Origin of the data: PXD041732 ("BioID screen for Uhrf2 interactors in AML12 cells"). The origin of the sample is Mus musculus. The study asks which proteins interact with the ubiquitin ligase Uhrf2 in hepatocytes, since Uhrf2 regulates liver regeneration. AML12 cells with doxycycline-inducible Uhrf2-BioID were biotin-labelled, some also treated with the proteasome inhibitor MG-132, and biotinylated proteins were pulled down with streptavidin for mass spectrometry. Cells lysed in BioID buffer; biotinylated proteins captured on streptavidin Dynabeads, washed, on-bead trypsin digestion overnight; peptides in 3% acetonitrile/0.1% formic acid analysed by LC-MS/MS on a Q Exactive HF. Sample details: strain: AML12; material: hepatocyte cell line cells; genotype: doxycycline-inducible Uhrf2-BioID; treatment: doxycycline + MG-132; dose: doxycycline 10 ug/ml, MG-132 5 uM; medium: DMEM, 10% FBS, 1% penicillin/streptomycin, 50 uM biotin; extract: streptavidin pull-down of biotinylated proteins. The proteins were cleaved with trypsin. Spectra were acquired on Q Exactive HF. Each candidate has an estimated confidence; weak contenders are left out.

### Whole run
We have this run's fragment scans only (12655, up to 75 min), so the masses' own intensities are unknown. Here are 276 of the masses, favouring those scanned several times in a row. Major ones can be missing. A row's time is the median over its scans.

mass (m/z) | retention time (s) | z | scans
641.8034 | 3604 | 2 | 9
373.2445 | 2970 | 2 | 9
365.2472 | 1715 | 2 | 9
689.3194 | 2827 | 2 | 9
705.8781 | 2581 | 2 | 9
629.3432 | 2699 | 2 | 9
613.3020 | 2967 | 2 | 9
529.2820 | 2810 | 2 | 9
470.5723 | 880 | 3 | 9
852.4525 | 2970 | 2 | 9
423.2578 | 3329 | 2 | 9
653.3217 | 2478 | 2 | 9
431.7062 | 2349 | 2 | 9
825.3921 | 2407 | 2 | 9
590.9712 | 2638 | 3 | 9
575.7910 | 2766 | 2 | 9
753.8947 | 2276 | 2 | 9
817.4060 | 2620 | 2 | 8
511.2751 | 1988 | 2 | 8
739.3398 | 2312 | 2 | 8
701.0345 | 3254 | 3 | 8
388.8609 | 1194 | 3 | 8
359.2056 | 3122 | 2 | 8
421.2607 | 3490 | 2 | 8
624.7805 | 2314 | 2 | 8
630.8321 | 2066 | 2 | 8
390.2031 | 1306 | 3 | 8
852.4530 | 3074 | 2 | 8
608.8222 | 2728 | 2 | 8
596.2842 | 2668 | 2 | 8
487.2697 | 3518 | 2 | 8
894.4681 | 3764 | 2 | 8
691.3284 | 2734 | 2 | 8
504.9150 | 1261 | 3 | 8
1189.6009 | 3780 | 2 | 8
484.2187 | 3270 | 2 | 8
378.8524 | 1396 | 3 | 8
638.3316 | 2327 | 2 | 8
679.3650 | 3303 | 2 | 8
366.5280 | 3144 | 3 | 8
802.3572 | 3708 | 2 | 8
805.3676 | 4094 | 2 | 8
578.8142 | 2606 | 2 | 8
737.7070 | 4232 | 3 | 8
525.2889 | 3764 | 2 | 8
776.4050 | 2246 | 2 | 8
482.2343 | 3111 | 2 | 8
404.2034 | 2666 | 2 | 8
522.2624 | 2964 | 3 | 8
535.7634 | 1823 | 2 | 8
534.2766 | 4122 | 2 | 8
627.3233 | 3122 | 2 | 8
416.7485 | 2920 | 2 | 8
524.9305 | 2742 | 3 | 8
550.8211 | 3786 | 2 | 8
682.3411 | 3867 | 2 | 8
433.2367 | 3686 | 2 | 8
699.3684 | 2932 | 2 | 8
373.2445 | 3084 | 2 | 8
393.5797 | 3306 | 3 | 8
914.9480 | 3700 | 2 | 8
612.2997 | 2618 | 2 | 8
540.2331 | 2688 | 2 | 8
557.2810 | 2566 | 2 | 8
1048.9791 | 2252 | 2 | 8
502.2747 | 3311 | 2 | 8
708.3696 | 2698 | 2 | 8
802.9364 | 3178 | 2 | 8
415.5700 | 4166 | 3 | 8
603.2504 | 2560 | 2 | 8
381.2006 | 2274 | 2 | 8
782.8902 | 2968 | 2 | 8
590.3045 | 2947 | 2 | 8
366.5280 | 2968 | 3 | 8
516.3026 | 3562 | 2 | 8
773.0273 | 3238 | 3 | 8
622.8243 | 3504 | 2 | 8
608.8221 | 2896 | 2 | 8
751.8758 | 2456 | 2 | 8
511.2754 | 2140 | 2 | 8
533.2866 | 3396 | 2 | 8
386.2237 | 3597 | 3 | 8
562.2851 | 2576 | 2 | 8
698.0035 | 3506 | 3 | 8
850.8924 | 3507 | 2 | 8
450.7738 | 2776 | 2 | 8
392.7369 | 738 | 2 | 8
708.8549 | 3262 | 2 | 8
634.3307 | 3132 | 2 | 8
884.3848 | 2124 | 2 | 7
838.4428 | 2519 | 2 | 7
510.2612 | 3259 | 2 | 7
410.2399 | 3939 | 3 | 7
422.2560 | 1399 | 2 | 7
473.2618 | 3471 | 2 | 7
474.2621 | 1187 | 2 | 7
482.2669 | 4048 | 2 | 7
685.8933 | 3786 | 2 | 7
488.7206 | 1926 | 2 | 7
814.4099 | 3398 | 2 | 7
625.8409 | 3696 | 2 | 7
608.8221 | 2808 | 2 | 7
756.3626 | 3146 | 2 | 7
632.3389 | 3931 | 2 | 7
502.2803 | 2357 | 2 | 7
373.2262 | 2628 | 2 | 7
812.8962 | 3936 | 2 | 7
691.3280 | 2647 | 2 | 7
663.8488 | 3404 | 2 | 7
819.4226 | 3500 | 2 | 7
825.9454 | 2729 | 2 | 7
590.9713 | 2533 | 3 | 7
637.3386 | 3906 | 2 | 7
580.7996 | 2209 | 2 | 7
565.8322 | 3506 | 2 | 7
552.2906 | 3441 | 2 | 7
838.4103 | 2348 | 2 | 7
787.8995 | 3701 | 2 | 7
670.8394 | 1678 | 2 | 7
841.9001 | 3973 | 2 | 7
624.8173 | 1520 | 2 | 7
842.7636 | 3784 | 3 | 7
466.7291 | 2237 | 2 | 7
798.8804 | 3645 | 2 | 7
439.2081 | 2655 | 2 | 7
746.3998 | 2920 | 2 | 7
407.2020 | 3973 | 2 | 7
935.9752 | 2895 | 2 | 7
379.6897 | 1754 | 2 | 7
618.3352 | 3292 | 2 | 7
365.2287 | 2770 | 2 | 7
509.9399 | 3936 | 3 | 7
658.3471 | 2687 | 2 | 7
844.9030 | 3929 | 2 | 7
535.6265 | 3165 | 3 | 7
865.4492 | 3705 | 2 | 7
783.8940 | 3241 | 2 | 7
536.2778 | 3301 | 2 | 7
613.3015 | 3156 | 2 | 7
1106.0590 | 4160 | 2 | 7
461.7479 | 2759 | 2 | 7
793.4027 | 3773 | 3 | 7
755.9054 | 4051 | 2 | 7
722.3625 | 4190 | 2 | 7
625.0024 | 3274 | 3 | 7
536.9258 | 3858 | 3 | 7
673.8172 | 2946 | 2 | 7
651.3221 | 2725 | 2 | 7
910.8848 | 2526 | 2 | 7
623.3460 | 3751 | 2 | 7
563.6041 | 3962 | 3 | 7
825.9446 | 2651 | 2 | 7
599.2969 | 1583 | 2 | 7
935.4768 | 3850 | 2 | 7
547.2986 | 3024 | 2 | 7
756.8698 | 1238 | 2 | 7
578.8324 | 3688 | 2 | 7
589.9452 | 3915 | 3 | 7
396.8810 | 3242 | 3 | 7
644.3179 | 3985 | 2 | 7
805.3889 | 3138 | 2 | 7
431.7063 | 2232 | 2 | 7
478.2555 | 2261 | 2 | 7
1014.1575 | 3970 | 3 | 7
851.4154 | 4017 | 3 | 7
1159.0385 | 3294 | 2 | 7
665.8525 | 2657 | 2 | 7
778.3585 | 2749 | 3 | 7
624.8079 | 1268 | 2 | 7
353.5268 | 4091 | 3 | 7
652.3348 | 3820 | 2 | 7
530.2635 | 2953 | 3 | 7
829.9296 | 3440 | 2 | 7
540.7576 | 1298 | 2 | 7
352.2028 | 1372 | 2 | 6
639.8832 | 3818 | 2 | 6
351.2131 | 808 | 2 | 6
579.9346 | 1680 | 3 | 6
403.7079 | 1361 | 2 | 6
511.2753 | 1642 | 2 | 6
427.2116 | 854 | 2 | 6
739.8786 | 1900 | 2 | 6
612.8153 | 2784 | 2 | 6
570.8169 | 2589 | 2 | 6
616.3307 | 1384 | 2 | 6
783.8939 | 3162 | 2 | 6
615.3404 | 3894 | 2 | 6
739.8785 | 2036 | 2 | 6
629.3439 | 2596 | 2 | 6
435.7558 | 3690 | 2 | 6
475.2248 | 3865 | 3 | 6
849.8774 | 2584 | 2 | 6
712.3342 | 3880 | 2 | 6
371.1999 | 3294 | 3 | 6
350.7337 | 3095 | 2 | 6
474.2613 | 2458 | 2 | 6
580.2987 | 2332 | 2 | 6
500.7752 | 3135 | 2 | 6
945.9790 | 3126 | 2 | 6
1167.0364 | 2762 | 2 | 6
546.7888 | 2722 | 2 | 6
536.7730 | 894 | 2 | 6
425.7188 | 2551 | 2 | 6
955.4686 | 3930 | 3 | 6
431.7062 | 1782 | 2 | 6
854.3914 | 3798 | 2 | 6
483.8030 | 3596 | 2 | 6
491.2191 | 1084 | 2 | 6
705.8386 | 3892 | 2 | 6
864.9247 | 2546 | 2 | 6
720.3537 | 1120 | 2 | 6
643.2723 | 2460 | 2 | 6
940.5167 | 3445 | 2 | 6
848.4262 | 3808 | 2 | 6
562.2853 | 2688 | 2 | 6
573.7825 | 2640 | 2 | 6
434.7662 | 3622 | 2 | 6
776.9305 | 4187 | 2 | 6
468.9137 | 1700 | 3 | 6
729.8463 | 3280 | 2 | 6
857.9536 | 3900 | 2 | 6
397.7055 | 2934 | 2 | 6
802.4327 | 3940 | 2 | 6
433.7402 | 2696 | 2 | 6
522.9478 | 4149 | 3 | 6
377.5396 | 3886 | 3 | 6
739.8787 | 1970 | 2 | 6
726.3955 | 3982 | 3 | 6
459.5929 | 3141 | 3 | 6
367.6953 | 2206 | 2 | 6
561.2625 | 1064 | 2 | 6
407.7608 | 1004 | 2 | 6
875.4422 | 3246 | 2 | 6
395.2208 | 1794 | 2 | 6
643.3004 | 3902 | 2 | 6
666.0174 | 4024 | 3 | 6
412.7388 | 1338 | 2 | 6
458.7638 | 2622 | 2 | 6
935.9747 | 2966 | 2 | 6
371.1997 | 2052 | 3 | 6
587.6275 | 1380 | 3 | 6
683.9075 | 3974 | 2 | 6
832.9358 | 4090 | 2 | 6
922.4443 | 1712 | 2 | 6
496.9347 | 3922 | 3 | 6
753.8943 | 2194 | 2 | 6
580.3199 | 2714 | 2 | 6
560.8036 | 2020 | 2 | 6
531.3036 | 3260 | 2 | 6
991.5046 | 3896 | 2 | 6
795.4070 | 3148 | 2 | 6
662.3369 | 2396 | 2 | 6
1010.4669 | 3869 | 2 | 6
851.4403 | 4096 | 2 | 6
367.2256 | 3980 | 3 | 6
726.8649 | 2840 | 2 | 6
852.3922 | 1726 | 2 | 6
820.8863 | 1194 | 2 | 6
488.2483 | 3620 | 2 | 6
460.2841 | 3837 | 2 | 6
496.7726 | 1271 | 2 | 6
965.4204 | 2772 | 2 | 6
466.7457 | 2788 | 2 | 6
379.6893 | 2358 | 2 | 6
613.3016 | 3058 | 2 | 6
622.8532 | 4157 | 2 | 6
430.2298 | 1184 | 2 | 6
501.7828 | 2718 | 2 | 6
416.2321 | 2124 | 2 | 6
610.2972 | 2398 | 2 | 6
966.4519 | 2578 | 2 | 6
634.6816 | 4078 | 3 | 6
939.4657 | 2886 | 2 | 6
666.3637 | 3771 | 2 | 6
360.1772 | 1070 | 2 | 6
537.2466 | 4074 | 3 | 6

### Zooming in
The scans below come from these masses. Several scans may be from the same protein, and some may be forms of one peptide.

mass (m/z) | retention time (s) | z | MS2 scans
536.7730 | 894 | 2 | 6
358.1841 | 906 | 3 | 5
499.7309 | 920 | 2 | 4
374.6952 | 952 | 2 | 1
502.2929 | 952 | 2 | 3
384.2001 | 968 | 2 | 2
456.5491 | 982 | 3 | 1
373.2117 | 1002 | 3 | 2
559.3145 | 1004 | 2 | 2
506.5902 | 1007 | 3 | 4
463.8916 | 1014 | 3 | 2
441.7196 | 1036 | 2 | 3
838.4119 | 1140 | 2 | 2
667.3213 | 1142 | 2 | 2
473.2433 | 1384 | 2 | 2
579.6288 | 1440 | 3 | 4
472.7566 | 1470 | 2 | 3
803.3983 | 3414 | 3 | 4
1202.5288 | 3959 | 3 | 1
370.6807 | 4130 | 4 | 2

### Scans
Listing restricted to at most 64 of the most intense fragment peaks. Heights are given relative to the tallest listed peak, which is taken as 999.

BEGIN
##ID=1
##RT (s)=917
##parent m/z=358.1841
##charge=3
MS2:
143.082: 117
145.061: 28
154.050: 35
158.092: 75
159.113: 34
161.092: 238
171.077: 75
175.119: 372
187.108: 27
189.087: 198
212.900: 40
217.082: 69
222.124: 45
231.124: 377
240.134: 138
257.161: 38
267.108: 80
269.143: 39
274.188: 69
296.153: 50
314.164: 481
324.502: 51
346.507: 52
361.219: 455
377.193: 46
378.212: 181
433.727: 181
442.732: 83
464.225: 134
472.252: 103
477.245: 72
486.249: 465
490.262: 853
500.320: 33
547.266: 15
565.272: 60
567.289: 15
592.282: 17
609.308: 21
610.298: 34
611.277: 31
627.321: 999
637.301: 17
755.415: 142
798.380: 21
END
Possible peptides:
1. TSEKHESVR - 0.99
From: E3 ubiquitin-protein ligase RBBP6 (Rbbp6, P97868)
Fragment assignments:
ion	m/z
y1-NH3	158.09
internal SV-CO	159.11
a2	161.09
b2-H2O	171.08
y1	175.12
internal SV	187.11
b2	189.09
internal SE	217.08
y2-NH3	257.16
internal HE	267.11
y2	274.19
y5²⁺	314.16
y8³⁺	324.50
y3	361.22
y6²⁺	378.21
y7-H2O²⁺	433.73
y7²⁺	442.73
y4-H2O	472.25
y8-H2O²⁺	477.25
y8²⁺	486.25
y4	490.26
b5-H2O	565.27
y5-H2O	609.31
y5-NH3	610.30
y5	627.32
y6	755.42

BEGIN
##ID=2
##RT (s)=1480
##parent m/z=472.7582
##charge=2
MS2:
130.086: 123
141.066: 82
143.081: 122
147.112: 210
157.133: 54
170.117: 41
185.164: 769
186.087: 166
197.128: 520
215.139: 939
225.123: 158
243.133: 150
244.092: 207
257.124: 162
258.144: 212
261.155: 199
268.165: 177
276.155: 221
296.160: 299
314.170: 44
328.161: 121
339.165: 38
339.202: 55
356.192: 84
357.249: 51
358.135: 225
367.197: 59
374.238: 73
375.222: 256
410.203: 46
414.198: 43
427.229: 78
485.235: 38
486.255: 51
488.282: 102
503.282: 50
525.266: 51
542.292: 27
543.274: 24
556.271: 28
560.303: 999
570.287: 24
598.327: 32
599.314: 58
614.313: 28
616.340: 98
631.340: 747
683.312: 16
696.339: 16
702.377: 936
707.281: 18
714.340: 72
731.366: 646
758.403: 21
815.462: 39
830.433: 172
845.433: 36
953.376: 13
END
Possible peptides:
1. ELAAGQVEK - 0.99
From: E3 ubiquitin-protein ligase RBBP6 (Rbbp6, P97868)
Fragment assignments:
ion	m/z
y1-NH3	130.09
internal AA	143.08
y1	147.11
internal GQ	186.09
a2	215.14
b2-H2O	225.12
b2	243.13
internal AGQ	257.12
y2-H2O	258.14
y2	276.16
b3-H2O	296.16
b3	314.17
internal AAGQ	328.16
internal AGQV	356.19
b4-H2O	367.20
y3	375.22
internal GQVE	414.20
y4-NH3	486.26
y4	503.28
y5-H2O	542.29
y5-NH3	543.27
y5	560.30
b6	570.29
y6-NH3	614.31
y6	631.34
y7	702.38
y8	815.46
Probably mixed in: LVDQNLNK, 2+, precursor 472.26. Ions: y2 261.16, y3 374.24, y4 488.28, y5 616.34, y6 731.37, y7 830.43

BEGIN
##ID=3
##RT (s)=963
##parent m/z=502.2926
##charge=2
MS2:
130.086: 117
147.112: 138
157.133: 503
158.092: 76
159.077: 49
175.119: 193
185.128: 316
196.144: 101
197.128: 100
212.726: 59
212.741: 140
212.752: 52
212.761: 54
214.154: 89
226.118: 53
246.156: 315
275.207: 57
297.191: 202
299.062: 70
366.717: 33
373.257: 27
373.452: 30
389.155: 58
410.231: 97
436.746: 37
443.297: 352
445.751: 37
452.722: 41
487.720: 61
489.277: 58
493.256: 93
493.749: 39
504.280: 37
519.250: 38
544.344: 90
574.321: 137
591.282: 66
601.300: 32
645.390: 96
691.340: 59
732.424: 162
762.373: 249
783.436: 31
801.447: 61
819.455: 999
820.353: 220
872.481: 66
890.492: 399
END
Possible peptides:
1. IASSTTPAKK - 0.99
From: E3 ubiquitin-protein ligase RBBP6 (Rbbp6, P97868)
Fragment assignments:
ion	m/z
y1-NH3	130.09
y1	147.11
a2	157.13
internal AS	159.08
b2	185.13
y2	275.21
internal PAK	297.19
y7²⁺	366.72
y8²⁺	410.23
y9-H2O²⁺	436.75
y4	443.30
y9²⁺	445.75
y5	544.34
y6	645.39
y7	732.42
y8-H2O	801.45
y8	819.46
y9-H2O	872.48
y9	890.49

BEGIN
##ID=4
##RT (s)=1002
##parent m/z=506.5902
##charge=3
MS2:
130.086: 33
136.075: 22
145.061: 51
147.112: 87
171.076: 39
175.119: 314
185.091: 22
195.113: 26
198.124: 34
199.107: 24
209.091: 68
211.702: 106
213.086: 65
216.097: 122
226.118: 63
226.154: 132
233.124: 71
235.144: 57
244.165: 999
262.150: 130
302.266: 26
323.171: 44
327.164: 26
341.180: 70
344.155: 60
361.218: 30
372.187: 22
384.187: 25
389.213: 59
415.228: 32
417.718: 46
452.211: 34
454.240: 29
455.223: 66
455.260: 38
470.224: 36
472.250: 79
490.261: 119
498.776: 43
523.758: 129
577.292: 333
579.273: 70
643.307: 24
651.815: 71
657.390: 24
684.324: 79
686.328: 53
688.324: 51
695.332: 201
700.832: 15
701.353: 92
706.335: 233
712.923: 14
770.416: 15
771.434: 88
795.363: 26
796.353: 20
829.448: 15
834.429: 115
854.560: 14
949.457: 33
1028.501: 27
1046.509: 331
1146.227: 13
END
Possible peptides:
1. KSGAQPDKESTVDR - 0.99
From: E3 ubiquitin-protein ligase RBBP6 (Rbbp6, P97868)
Fragment assignments:
ion	m/z
internal SG	145.06
y1	175.12
internal PD-CO	185.09
y3²⁺	195.11
b2-H2O	198.12
b2-NH3	199.11
internal PD	213.09
internal SGA	216.10
internal QP	226.12
b4-NH3	327.16
internal PDK	341.18
internal SGAQ	344.16
y3-NH3	372.19
y3	389.21
y7²⁺	417.72
b5-H2O	454.24
b5-NH3	455.22
internal PDKE	470.22
b5	472.25
y4	490.26
y9²⁺	523.76
y5	577.29
y10-NH3²⁺	579.27
y12-NH3²⁺	643.31
y12²⁺	651.82
b7	684.32
y13-H2O²⁺	686.33
y6-H2O	688.32
y13²⁺	695.33
y6	706.34
y7	834.43
y8	949.46
b10	1028.50
y9	1046.51

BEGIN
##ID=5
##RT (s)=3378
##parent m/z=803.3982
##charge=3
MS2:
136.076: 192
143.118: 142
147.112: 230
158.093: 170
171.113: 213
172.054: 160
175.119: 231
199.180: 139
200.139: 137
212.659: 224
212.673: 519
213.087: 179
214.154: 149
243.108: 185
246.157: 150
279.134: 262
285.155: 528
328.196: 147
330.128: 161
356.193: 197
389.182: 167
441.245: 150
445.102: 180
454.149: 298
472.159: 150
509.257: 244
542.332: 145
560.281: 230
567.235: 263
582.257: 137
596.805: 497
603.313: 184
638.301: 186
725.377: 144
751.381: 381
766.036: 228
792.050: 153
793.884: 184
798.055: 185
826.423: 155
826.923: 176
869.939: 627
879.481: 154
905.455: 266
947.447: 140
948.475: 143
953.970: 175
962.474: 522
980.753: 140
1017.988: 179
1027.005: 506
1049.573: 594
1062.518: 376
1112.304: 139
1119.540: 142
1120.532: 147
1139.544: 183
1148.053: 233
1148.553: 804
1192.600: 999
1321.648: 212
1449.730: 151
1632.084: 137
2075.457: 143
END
Possible peptides:
1. IGNAENASTTKEPSEKLESTSSK - 0.99
From: E3 ubiquitin-protein ligase RBBP6 (Rbbp6, P97868)
Fragment assignments:
ion	m/z
a2	143.12
y1	147.11
b2	171.11
internal GNA	243.11
b3	285.16
a4	328.20
b4	356.19
y5	509.26
b6-NH3	582.26
y11²⁺	596.81
y6	638.30
y13²⁺	725.38
y7	751.38
y15²⁺	826.42
y15²⁺ isotope	826.92
y16²⁺	869.94
y8	879.48
y17²⁺	905.46
y18-NH3²⁺	953.97
y18²⁺	962.47
y19-H2O²⁺	1017.99
y19²⁺	1027.01
y20²⁺	1062.52
y21²⁺	1119.54
y22-NH3²⁺	1139.54
y22²⁺	1148.05
y11	1192.60
y12	1321.65
y13	1449.73

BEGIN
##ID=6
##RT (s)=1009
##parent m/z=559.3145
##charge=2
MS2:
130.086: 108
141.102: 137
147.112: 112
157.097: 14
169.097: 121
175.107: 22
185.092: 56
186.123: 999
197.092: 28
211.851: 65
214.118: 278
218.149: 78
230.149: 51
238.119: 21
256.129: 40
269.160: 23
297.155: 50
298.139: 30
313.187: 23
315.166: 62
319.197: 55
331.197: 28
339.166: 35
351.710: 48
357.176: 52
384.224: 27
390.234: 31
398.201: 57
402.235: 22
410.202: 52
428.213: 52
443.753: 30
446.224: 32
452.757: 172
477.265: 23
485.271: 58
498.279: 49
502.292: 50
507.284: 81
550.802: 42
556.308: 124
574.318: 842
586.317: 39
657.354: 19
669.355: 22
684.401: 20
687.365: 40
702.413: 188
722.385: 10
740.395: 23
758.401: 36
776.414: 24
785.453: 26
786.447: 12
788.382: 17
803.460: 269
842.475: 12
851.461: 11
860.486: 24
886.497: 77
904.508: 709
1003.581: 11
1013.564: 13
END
Possible peptides:
1. NVTTKPSATAK - 0.99
From: E3 ubiquitin-protein ligase RBBP6 (Rbbp6, P97868)
Fragment assignments:
ion	m/z
y1-NH3	130.09
y1	147.11
internal PS-CO	157.10
internal PS	185.09
a2	186.12
b2-NH3	197.09
b2	214.12
y2	218.15
internal TK	230.15
internal PSA-H2O	238.12
internal PSA	256.13
b3-H2O	297.16
b3-NH3	298.14
internal KPS	313.19
b3	315.17
y3	319.20
internal TTK	331.20
y7²⁺	351.71
internal PSAT	357.18
internal KPSA	384.22
y4	390.23
b4-H2O	398.20
y8²⁺	402.24
internal PSATA	428.21
y9-H2O²⁺	443.75
y9²⁺	452.76
y5	477.27
y10²⁺	502.29
parent-NH3²⁺	550.80
y6-H2O	556.31
y6	574.32
y7-H2O	684.40
y7	702.41
y8-H2O	785.45
y8	803.46
y9-H2O	886.50
y9	904.51
y10	1003.58

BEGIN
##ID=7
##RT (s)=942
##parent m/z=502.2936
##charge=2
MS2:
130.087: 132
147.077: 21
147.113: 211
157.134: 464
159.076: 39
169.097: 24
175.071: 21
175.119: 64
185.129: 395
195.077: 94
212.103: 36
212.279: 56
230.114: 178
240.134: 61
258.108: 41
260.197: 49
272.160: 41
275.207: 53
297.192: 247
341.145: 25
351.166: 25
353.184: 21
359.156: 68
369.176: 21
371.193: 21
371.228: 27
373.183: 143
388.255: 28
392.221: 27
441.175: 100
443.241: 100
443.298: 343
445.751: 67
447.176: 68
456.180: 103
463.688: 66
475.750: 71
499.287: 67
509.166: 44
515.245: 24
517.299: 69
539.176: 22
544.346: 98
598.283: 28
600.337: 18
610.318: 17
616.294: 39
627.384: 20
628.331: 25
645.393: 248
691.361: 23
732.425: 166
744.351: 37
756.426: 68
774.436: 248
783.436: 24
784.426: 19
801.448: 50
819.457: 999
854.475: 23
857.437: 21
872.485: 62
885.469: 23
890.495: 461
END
Same precursor as scan 3 and at about the same time. The peaks in common include scan 3's y2, y4, y5, y6, y7, y8, y9 and y9²⁺.
Possible peptides:
1. IASSTTPAKK - 0.99
From: E3 ubiquitin-protein ligase RBBP6 (Rbbp6, P97868)
Fragment assignments:
ion	m/z
y1-NH3	130.09
internal SS-CO	147.08
y1	147.11
a2	157.13
internal AS	159.08
internal PA	169.10
internal SS	175.07
b2	185.13
b3	272.16
y2	275.21
internal PAK	297.19
internal TTPA	371.19
y4	443.30
y9²⁺	445.75
y5	544.35
y6-H2O	627.38
y6	645.39
y7	732.43
y8-H2O	801.45
y8	819.46
y9-H2O	872.49
y9	890.50
Probably mixed in: TQEKEQIK, 2+, precursor 502.27. Ions: b2 230.11, y2 260.20, b3 359.16, y3 388.26, y4 517.30, b5 616.29, b6 744.35, y6 774.44, b7 857.44

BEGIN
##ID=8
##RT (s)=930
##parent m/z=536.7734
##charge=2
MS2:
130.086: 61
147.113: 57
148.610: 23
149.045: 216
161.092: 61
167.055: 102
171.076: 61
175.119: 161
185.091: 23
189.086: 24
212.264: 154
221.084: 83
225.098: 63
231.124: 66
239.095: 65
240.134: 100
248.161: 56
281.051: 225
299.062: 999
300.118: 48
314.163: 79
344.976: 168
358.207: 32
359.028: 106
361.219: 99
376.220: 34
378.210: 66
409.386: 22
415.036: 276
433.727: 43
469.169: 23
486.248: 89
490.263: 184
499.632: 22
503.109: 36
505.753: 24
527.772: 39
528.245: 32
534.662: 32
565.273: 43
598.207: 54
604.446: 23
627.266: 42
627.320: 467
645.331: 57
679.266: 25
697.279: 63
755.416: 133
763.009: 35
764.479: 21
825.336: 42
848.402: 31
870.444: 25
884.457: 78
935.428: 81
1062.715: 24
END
Same neutral mass as scan 1, at another charge and at about the same time. The peaks in common include scan 1's y1, y3, y4, y5, y5²⁺, y6, y6²⁺ and y8²⁺.
Possible peptides:
1. TSEKHESVR - 0.99
From: E3 ubiquitin-protein ligase RBBP6 (Rbbp6, P97868)
Fragment assignments:
ion	m/z
a2	161.09
b2-H2O	171.08
y1	175.12
b2	189.09
b3-H2O	300.12
y5²⁺	314.16
y3	361.22
y6²⁺	378.21
y7-H2O²⁺	433.73
y8²⁺	486.25
y4	490.26
parent-H2O²⁺	527.77
b5-H2O	565.27
y5	627.32
y6	755.42
y7	884.46
Probably mixed in: HSDEEVQTK, 2+, precursor 536.75. Ions: y1 147.11, b2 225.10, y2 248.16, y3 376.22, b4 469.17, b5 598.21, b6 697.28, b7 825.34, y7 848.40, y8 935.43

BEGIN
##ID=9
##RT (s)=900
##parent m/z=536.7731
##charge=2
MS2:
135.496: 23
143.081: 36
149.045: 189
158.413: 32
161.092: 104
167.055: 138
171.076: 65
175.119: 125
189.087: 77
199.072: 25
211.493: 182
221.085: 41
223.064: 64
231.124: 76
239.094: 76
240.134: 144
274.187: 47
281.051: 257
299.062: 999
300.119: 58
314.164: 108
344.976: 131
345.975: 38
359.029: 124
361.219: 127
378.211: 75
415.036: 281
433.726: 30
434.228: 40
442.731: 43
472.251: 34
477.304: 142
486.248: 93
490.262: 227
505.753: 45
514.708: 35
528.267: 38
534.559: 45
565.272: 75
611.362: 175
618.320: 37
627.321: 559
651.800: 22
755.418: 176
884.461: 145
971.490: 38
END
The same precursor as scan 8. The peaks in common include that scan's y3, y4, y5, y5²⁺, y6, y6²⁺, y7 and y8²⁺.
Possible peptides:
1. TSEKHESVR - 0.99
From: E3 ubiquitin-protein ligase RBBP6 (Rbbp6, P97868)
Fragment assignments:
ion	m/z
a2	161.09
b2-H2O	171.08
y1	175.12
b2	189.09
y2	274.19
b3-H2O	300.12
y5²⁺	314.16
y3	361.22
y6²⁺	378.21
y7-H2O²⁺	433.73
y7²⁺	442.73
y4-H2O	472.25
y8²⁺	486.25
y4	490.26
b5-H2O	565.27
y5	627.32
y6	755.42
y7	884.46
y8	971.49

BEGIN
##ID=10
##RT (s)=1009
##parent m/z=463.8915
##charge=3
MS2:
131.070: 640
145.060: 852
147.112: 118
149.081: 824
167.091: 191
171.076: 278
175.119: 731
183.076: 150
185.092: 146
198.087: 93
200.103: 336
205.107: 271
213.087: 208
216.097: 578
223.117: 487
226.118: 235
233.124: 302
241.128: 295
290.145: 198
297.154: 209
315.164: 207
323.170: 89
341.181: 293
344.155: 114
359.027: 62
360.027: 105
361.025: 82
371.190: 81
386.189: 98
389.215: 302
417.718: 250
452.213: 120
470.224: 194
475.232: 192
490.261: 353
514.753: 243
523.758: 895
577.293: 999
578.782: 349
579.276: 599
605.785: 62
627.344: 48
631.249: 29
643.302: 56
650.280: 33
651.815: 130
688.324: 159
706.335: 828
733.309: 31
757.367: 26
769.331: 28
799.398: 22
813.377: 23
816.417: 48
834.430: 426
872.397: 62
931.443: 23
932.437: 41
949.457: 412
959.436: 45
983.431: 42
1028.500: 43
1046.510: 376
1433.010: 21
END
Compared with scan 4, this peptide measures about 128.10 Da lighter. Recurring here: scan 4's y5, y6, y7, y7²⁺, y8, y9, y9²⁺ and y12²⁺. Shifted by that mass: scan 4's b5 to 344.16 (b4 here).
Possible peptides:
1. SGAQPDKESTVDR - 0.99
From: E3 ubiquitin-protein ligase RBBP6 (Rbbp6, P97868)
Fragment assignments:
ion	m/z
b2	145.06
y1	175.12
internal PD-CO	185.09
b3-H2O	198.09
internal AQ	200.10
internal PD	213.09
b3	216.10
internal QP	226.12
y2	290.15
internal AQP	297.15
internal PDK	341.18
b4	344.16
y3	389.22
y7²⁺	417.72
internal PDKE	470.22
y8²⁺	475.23
y4	490.26
y9-H2O²⁺	514.75
y9²⁺	523.76
y5	577.29
y10-H2O²⁺	578.78
y10-NH3²⁺	579.28
y12-NH3²⁺	643.30
y12²⁺	651.82
y6-H2O	688.32
y6	706.34
b8	813.38
y7-H2O	816.42
y7	834.43
y8-H2O	931.44
y8-NH3	932.44
y8	949.46
y9-H2O	1028.50
y9	1046.51

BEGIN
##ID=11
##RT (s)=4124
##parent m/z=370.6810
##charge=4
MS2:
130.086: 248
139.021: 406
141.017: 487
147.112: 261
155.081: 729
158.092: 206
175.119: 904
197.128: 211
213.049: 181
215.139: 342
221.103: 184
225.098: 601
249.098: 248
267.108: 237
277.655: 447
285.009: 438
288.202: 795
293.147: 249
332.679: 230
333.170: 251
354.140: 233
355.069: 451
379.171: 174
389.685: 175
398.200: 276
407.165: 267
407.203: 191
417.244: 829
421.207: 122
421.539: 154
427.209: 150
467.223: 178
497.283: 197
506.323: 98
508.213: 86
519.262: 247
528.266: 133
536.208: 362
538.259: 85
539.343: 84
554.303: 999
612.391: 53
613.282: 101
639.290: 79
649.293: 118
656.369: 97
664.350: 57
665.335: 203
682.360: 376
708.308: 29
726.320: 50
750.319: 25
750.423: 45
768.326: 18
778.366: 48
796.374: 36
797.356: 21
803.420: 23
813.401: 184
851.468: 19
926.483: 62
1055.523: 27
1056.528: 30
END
Possible peptides:
1. EASHELMQHELR - 0.99
From: E3 ubiquitin-protein ligase RBBP6 (Rbbp6, P97868)
Fragment assignments:
ion	m/z
y1-NH3	158.09
y1	175.12
internal SH	225.10
internal HE-H2O	249.10
internal HE	267.11
y4²⁺	277.66
y2	288.20
y5-H2O²⁺	332.68
y5-NH3²⁺	333.17
internal SHE	354.14
y9³⁺	398.20
b4-H2O	407.17
y6²⁺	407.20
y3	417.24
y10³⁺	427.21
internal SHEL	467.22
y8-H2O²⁺	519.26
y8²⁺	528.27
b5-H2O	536.21
y4	554.30
b6-H2O	649.29
y5-H2O	664.35
y5-NH3	665.34
y5	682.36
y6-NH3	796.37
y6	813.40
y7	926.48
y8	1055.52
y8 isotope	1056.53

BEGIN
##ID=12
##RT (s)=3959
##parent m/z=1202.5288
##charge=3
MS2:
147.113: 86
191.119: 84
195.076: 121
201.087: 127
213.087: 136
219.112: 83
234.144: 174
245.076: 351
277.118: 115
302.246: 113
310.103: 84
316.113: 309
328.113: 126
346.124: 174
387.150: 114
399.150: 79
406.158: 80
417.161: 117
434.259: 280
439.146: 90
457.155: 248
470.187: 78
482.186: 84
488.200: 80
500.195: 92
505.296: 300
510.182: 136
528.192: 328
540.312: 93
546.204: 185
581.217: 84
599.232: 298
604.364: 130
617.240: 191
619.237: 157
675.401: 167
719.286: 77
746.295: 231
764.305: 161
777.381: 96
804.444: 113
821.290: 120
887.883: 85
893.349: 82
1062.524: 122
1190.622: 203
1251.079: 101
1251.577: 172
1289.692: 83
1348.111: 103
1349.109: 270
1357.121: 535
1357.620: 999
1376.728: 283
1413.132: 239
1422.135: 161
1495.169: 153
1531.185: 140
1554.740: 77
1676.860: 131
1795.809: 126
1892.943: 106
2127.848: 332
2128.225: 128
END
Possible peptides:
1. ETDEAAFEPDYNESDSESNVSVKEEEAVASISK - 0.99
From: E3 ubiquitin-protein ligase RBBP6 (Rbbp6, P97868)
Fragment assignments:
ion	m/z
y1	147.11
internal AF-CO	191.12
internal EA	201.09
b2-H2O	213.09
internal AF	219.11
y2	234.14
internal DE	245.08
internal FE	277.12
internal DEA	316.11
b3-H2O	328.11
b3	346.12
internal DEAA	387.15
internal TDEA	417.16
y4	434.26
b4-H2O	457.16
y5	505.30
b5-H2O	528.19
b5	546.20
b6-H2O	599.23
y6	604.36
b6	617.24
internal PDYNE	619.24
y7	675.40
b7-H2O	746.30
b7	764.31
y8	804.44
b8	893.35
y10	1062.52
y11	1190.62
y23²⁺	1251.08
y23²⁺ isotope	1251.58
y12	1289.69
y25-H2O²⁺	1348.11
y25²⁺	1357.12
y25²⁺ isotope	1357.62
y13	1376.73
y26-NH3²⁺	1413.13
y27²⁺	1495.17
y16	1676.86
y18	1892.94

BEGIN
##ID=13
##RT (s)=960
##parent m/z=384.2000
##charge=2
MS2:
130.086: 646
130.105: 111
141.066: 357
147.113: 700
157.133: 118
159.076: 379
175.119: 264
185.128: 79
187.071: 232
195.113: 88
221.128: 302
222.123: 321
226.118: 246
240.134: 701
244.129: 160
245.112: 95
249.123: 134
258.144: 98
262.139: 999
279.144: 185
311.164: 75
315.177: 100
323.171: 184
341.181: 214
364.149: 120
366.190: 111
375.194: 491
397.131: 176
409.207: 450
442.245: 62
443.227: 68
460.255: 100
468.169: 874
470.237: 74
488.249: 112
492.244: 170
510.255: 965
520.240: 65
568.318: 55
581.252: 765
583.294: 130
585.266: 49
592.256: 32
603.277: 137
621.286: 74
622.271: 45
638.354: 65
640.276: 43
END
Possible peptides: unknown

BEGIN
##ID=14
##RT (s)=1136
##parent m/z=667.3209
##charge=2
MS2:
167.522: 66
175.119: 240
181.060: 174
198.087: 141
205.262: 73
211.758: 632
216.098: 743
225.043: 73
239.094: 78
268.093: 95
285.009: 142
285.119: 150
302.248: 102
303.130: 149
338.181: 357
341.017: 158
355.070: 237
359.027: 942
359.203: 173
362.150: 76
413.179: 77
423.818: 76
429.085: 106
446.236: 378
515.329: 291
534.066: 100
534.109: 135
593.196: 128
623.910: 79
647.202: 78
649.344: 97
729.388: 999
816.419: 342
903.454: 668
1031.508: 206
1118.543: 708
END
Possible peptides:
1. SQSQSSPSVSPSR - 0.99
From: E3 ubiquitin-protein ligase RBBP6 (Rbbp6, P97868)
Fragment assignments:
ion	m/z
y1	175.12
b2-H2O	198.09
b2	216.10
b3-H2O	285.12
b3	303.13
y3	359.20
b4-H2O	413.18
y4	446.24
y7	729.39
y8	816.42
y9	903.45
y10	1031.51
y11	1118.54

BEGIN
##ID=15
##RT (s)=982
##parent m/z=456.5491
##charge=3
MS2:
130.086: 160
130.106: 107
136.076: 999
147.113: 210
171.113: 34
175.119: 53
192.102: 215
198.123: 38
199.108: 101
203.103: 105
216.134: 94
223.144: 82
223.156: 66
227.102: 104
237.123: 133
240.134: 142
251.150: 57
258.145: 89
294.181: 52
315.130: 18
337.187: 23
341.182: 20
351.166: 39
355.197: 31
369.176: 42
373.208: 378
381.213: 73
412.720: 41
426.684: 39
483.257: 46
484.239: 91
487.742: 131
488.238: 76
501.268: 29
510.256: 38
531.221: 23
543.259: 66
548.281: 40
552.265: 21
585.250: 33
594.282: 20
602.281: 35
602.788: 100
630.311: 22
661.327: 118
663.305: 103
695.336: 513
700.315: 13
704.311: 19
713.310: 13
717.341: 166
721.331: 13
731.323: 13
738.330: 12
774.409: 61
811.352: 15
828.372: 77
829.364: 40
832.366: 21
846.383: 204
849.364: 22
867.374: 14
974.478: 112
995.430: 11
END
Possible peptides:
1. YTEKESEQPEK - 0.99
From: E3 ubiquitin-protein ligase RBBP6 (Rbbp6, P97868)
Fragment assignments:
ion	m/z
y1-NH3	130.09
immonium Y	136.08
y1	147.11
internal PE-CO	199.11
internal PE	227.10
a2	237.12
y2-H2O	258.15
y3-H2O	355.20
y3	373.21
y4-H2O	483.26
y4-NH3	484.24
y8²⁺	487.74
internal TEKE	488.24
y4	501.27
y9-H2O²⁺	543.26
y9²⁺	552.27
y10²⁺	602.79
y5	630.31
y6-NH3	700.32
y6	717.34
b6	738.33
y7-H2O	828.37
y7-NH3	829.36
y7	846.38
b7-H2O	849.36
b7	867.37
y8	974.48
b8	995.43

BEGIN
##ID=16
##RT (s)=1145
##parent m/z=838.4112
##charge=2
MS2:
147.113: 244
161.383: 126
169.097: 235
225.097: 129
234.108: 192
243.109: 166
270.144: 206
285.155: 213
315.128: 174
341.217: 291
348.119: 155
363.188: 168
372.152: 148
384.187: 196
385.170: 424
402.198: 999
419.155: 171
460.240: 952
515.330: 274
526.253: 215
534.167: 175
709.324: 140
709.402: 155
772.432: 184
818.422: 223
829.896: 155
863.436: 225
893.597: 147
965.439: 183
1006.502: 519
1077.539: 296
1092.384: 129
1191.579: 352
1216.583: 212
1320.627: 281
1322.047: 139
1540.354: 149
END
Against scan 5, the neutral mass is about 732.36 Da lighter. Recurring here: scan 5's b3 and y1. Shifted by that mass: that scan's y11 to 460.24 (y4 here).
Possible peptides:
1. IGNAENASTTKEPSEK - 0.99
From: E3 ubiquitin-protein ligase RBBP6 (Rbbp6, P97868)
Fragment assignments:
ion	m/z
y1	147.11
internal GNA	243.11
b3	285.16
internal NAE	315.13
y3	363.19
internal GNAE	372.15
y4	460.24
y7	818.42
parent-NH3²⁺	829.90
y9	1006.50
y10	1077.54
y11	1191.58
b12	1216.58
y12	1320.63

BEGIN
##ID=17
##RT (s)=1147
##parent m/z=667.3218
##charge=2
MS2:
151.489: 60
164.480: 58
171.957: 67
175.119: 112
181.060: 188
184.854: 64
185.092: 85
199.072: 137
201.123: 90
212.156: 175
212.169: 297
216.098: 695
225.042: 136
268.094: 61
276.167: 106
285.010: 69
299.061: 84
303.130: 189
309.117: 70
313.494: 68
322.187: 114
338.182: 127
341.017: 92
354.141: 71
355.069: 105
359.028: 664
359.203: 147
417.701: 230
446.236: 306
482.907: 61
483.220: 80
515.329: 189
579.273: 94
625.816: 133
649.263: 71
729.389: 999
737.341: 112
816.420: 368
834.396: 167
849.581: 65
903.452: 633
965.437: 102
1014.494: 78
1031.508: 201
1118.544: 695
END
Same precursor as scan 14 and at about the same time. Shared peaks include scan 14's y1, y3, y4, y7, y8, y9, y10 and y11.
Possible peptides:
1. SQSQSSPSVSPSR - 0.99
From: E3 ubiquitin-protein ligase RBBP6 (Rbbp6, P97868)
Fragment assignments:
ion	m/z
y1	175.12
internal SP	185.09
b2-NH3	199.07
b2	216.10
b3	303.13
y3	359.20
y4	446.24
y7	729.39
y8	816.42
y9	903.45
y10-NH3	1014.49
y10	1031.51
y11	1118.54

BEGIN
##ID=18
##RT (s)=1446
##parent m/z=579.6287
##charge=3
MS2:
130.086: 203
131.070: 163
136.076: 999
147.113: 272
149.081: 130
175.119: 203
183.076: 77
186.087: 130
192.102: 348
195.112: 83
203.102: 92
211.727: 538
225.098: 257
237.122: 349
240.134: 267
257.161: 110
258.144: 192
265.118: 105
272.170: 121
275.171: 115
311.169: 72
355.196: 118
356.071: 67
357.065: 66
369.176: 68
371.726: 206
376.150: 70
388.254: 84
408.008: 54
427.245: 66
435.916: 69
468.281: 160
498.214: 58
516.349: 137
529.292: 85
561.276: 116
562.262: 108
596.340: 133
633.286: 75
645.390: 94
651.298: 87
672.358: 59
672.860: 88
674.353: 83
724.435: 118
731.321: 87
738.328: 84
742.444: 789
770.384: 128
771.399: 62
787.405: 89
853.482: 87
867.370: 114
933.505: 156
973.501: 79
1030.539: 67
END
Compared with scan 15, the neutral mass is about 369.24 Da heavier. Shared peaks include scan 15's b6, b7 and y1. Shifted by that mass, divided by the ion's charge: that scan's y3 to 742.44 (y6 here), y8²⁺ to 672.36 (y11²⁺ here), y10²⁺ to 787.41 (y13²⁺ here).
Possible peptides:
1. YTEKESEQPEKLQK - 0.99
From: E3 ubiquitin-protein ligase RBBP6 (Rbbp6, P97868)
Fragment assignments:
ion	m/z
y1-NH3	130.09
immonium Y	136.08
y1	147.11
a2	237.12
y2-H2O	257.16
y2-NH3	258.14
b2	265.12
y2	275.17
internal PEK	355.20
y6²⁺	371.73
b3-H2O	376.15
y3	388.25
y7-NH3²⁺	427.25
internal PEKL	468.28
b8²⁺	498.21
y4	516.35
internal PEKLQ	596.34
b5-H2O	633.29
y5	645.39
b5	651.30
y11²⁺	672.36
y11²⁺ isotope	672.86
y6-H2O	724.44
b6	738.33
y6	742.44
y13²⁺	787.41
y7-NH3	853.48
b7	867.37

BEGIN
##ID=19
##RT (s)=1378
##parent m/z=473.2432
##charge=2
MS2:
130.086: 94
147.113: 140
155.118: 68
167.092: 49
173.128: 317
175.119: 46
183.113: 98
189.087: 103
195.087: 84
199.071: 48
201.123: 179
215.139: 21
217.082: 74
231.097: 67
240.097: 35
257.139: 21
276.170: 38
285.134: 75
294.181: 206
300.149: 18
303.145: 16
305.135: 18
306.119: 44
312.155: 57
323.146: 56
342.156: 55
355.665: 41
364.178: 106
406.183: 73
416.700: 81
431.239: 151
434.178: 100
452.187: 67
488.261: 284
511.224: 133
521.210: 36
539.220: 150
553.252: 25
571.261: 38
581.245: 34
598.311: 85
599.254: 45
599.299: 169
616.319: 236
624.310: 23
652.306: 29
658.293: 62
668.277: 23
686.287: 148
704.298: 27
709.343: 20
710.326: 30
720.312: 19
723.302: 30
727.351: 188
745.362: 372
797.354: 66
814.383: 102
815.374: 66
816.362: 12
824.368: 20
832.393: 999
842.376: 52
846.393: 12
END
Possible peptides:
1. LSEQGHFK - 0.99
From: E3 ubiquitin-protein ligase RBBP6 (Rbbp6, P97868)
Fragment assignments:
ion	m/z
y1-NH3	130.09
y1	147.11
internal GH-CO	167.09
a2	173.13
b2-H2O	183.11
internal SE-CO	189.09
internal GH	195.09
internal SE-H2O	199.07
b2	201.12
internal SE	217.08
internal HF-CO	257.14
y2-H2O	276.17
internal HF	285.13
y2	294.18
y5-NH3²⁺	300.15
b3-H2O	312.16
internal QGH	323.15
internal GHF	342.16
y6-H2O²⁺	364.18
y7²⁺	416.70
y3	431.24
internal EQGH	452.19
y4	488.26
y5-NH3	599.30
y5	616.32
a6	624.31
b6	652.31
y6-H2O	727.35
y6	745.36
y7-H2O	814.38
y7-NH3	815.37
y7	832.39

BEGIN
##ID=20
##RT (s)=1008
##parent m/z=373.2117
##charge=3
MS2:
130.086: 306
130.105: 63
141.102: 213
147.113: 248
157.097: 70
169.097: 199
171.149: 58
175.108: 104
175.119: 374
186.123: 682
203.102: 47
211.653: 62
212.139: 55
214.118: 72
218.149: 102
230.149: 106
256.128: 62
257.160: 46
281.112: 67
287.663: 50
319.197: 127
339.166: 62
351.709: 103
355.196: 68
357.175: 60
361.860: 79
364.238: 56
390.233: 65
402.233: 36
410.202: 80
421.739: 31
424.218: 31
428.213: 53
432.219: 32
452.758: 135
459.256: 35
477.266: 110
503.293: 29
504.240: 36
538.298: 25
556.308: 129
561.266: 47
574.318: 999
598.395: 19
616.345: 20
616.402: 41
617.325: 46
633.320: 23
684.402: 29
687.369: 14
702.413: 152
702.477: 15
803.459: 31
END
The same neutral mass as scan 6, in a different charge state and at about the same time. Recurring here: that scan's y4, y5, y6, y7, y7²⁺, y8, y8²⁺ and y9²⁺.
Possible peptides:
1. NVTTKPSATAK - 0.99
From: E3 ubiquitin-protein ligase RBBP6 (Rbbp6, P97868)
Fragment assignments:
ion	m/z
y1-NH3	130.09
y1	147.11
internal TT-CO	175.11
a2	186.12
internal TT	203.10
internal TK-H2O	212.14
b2	214.12
y2	218.15
internal TK	230.15
internal PSA	256.13
y6²⁺	287.66
y3	319.20
y7²⁺	351.71
internal PSAT	357.18
y4	390.23
y8²⁺	402.23
internal PSATA	428.21
y9²⁺	452.76
y5-H2O	459.26
y5	477.27
y6-H2O	556.31
y6	574.32
y7-H2O	684.40
y7	702.41
y8	803.46

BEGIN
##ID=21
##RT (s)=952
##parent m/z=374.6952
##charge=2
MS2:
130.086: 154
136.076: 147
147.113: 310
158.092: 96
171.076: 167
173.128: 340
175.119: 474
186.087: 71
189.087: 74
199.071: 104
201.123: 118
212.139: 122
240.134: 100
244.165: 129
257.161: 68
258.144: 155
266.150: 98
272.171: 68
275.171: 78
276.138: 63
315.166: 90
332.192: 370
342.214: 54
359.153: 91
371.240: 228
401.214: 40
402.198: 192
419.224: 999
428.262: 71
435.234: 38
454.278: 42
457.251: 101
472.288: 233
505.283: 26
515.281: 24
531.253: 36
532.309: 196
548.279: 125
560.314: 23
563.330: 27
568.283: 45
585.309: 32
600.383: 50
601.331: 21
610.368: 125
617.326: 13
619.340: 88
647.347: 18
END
Possible peptides:
1. ESLSGQK - 0.99
From: E3 ubiquitin-protein ligase RBBP6 (Rbbp6, P97868)
Fragment assignments:
ion	m/z
y1-NH3	130.09
y1	147.11
internal GQ-CO	158.09
internal SL-CO	173.13
internal GQ	186.09
a2	189.09
b2-H2O	199.07
internal SL	201.12
y2-H2O	257.16
y2-NH3	258.14
y2	275.17
y3-NH3	315.17
y3	332.19
y4-H2O	401.21
y4-NH3	402.20
y4	419.22
y5-NH3	515.28
y5	532.31
y6-H2O	601.33
y6	619.34

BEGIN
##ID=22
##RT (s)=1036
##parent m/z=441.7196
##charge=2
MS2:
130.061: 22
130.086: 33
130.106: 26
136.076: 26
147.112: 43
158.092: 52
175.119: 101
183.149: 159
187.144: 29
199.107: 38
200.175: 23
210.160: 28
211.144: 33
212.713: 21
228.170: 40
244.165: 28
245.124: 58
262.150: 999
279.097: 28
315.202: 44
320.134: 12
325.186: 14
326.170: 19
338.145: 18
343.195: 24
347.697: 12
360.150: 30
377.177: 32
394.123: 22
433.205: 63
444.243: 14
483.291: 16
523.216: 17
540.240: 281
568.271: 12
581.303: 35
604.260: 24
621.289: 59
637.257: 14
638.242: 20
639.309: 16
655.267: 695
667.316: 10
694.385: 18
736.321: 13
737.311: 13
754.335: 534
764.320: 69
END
Possible peptides:
1. KVDYDSR - 0.99
From: E3 ubiquitin-protein ligase RBBP6 (Rbbp6, P97868)
Fragment assignments:
ion	m/z
immonium Y	136.08
y1-NH3	158.09
y1	175.12
a2	200.18
b2-H2O	210.16
b2-NH3	211.14
b2	228.17
y2-NH3	245.12
y2	262.15
internal DY	279.10
a3	315.20
b3-H2O	325.19
b3-NH3	326.17
b3	343.20
y3-NH3	360.15
y3	377.18
internal DYD	394.12
parent-NH3²⁺	433.21
y4-NH3	523.22
y4	540.24
b5-NH3	604.26
b5	621.29
y5-H2O	637.26
y5-NH3	638.24
y5	655.27
y6-H2O	736.32
y6-NH3	737.31
y6	754.34

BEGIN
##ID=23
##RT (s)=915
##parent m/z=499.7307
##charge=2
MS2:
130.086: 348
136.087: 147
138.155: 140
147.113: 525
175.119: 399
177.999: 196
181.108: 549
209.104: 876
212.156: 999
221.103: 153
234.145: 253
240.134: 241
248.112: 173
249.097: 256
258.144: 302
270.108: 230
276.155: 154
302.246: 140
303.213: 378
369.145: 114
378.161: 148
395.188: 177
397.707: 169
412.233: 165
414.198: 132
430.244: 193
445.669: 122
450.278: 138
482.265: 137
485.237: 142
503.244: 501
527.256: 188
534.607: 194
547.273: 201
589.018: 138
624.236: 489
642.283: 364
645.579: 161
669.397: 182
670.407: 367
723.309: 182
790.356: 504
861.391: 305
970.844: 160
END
Possible peptides:
1. HAGADGDVEK - 0.99
From: E3 ubiquitin-protein ligase RBBP6 (Rbbp6, P97868)
Fragment assignments:
ion	m/z
y1-NH3	130.09
y1	147.11
a2	181.11
b2	209.10
b3-H2O	248.11
y2-H2O	258.14
y2	276.16
y5	547.27
b7	624.24
b8	723.31
y8	790.36
y9	861.39

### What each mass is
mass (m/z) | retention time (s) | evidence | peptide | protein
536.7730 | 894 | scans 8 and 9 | TSEKHESVR | Rbbp6
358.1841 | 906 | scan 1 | TSEKHESVR | Rbbp6
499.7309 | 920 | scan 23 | HAGADGDVEK | Rbbp6
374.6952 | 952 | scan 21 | ESLSGQK | Rbbp6
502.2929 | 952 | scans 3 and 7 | IASSTTPAKK | Rbbp6
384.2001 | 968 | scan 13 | unknown | -
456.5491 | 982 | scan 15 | YTEKESEQPEK | Rbbp6
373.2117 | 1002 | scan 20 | NVTTKPSATAK | Rbbp6
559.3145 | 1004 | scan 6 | NVTTKPSATAK | Rbbp6
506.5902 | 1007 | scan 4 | KSGAQPDKESTVDR | Rbbp6
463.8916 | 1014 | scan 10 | SGAQPDKESTVDR | Rbbp6
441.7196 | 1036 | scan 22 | KVDYDSR | Rbbp6
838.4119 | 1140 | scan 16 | IGNAENASTTKEPSEK | Rbbp6
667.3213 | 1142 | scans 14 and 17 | SQSQSSPSVSPSR | Rbbp6
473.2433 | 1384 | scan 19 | LSEQGHFK | Rbbp6
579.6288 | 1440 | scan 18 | YTEKESEQPEKLQK | Rbbp6
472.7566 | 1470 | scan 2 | ELAAGQVEK | Rbbp6
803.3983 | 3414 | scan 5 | IGNAENASTTKEPSEKLESTSSK | Rbbp6
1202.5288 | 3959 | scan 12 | ETDEAAFEPDYNESDSESNVSVKEEEAVASISK | Rbbp6
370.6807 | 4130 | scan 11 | EASHELMQHELR | Rbbp6

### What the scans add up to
- Scans 1, 2, 3, 4, 5, 6, 7, 8, 9, 10, 11, 12, 14, 15, 16, 17, 18, 19, 20, 21, 22 and 23: 17 peptides of E3 ubiquitin-protein ligase RBBP6 (Rbbp6, P97868). These scans cover residues 1200-1209, 1220-1242, 1352-1376, 1380-1391, 1421-1442, 1453-1461, 1475-1481, 1507-1513, 1601-1609, 1631-1663, 1690-1702 and 1750-1759 of its 1790 residues.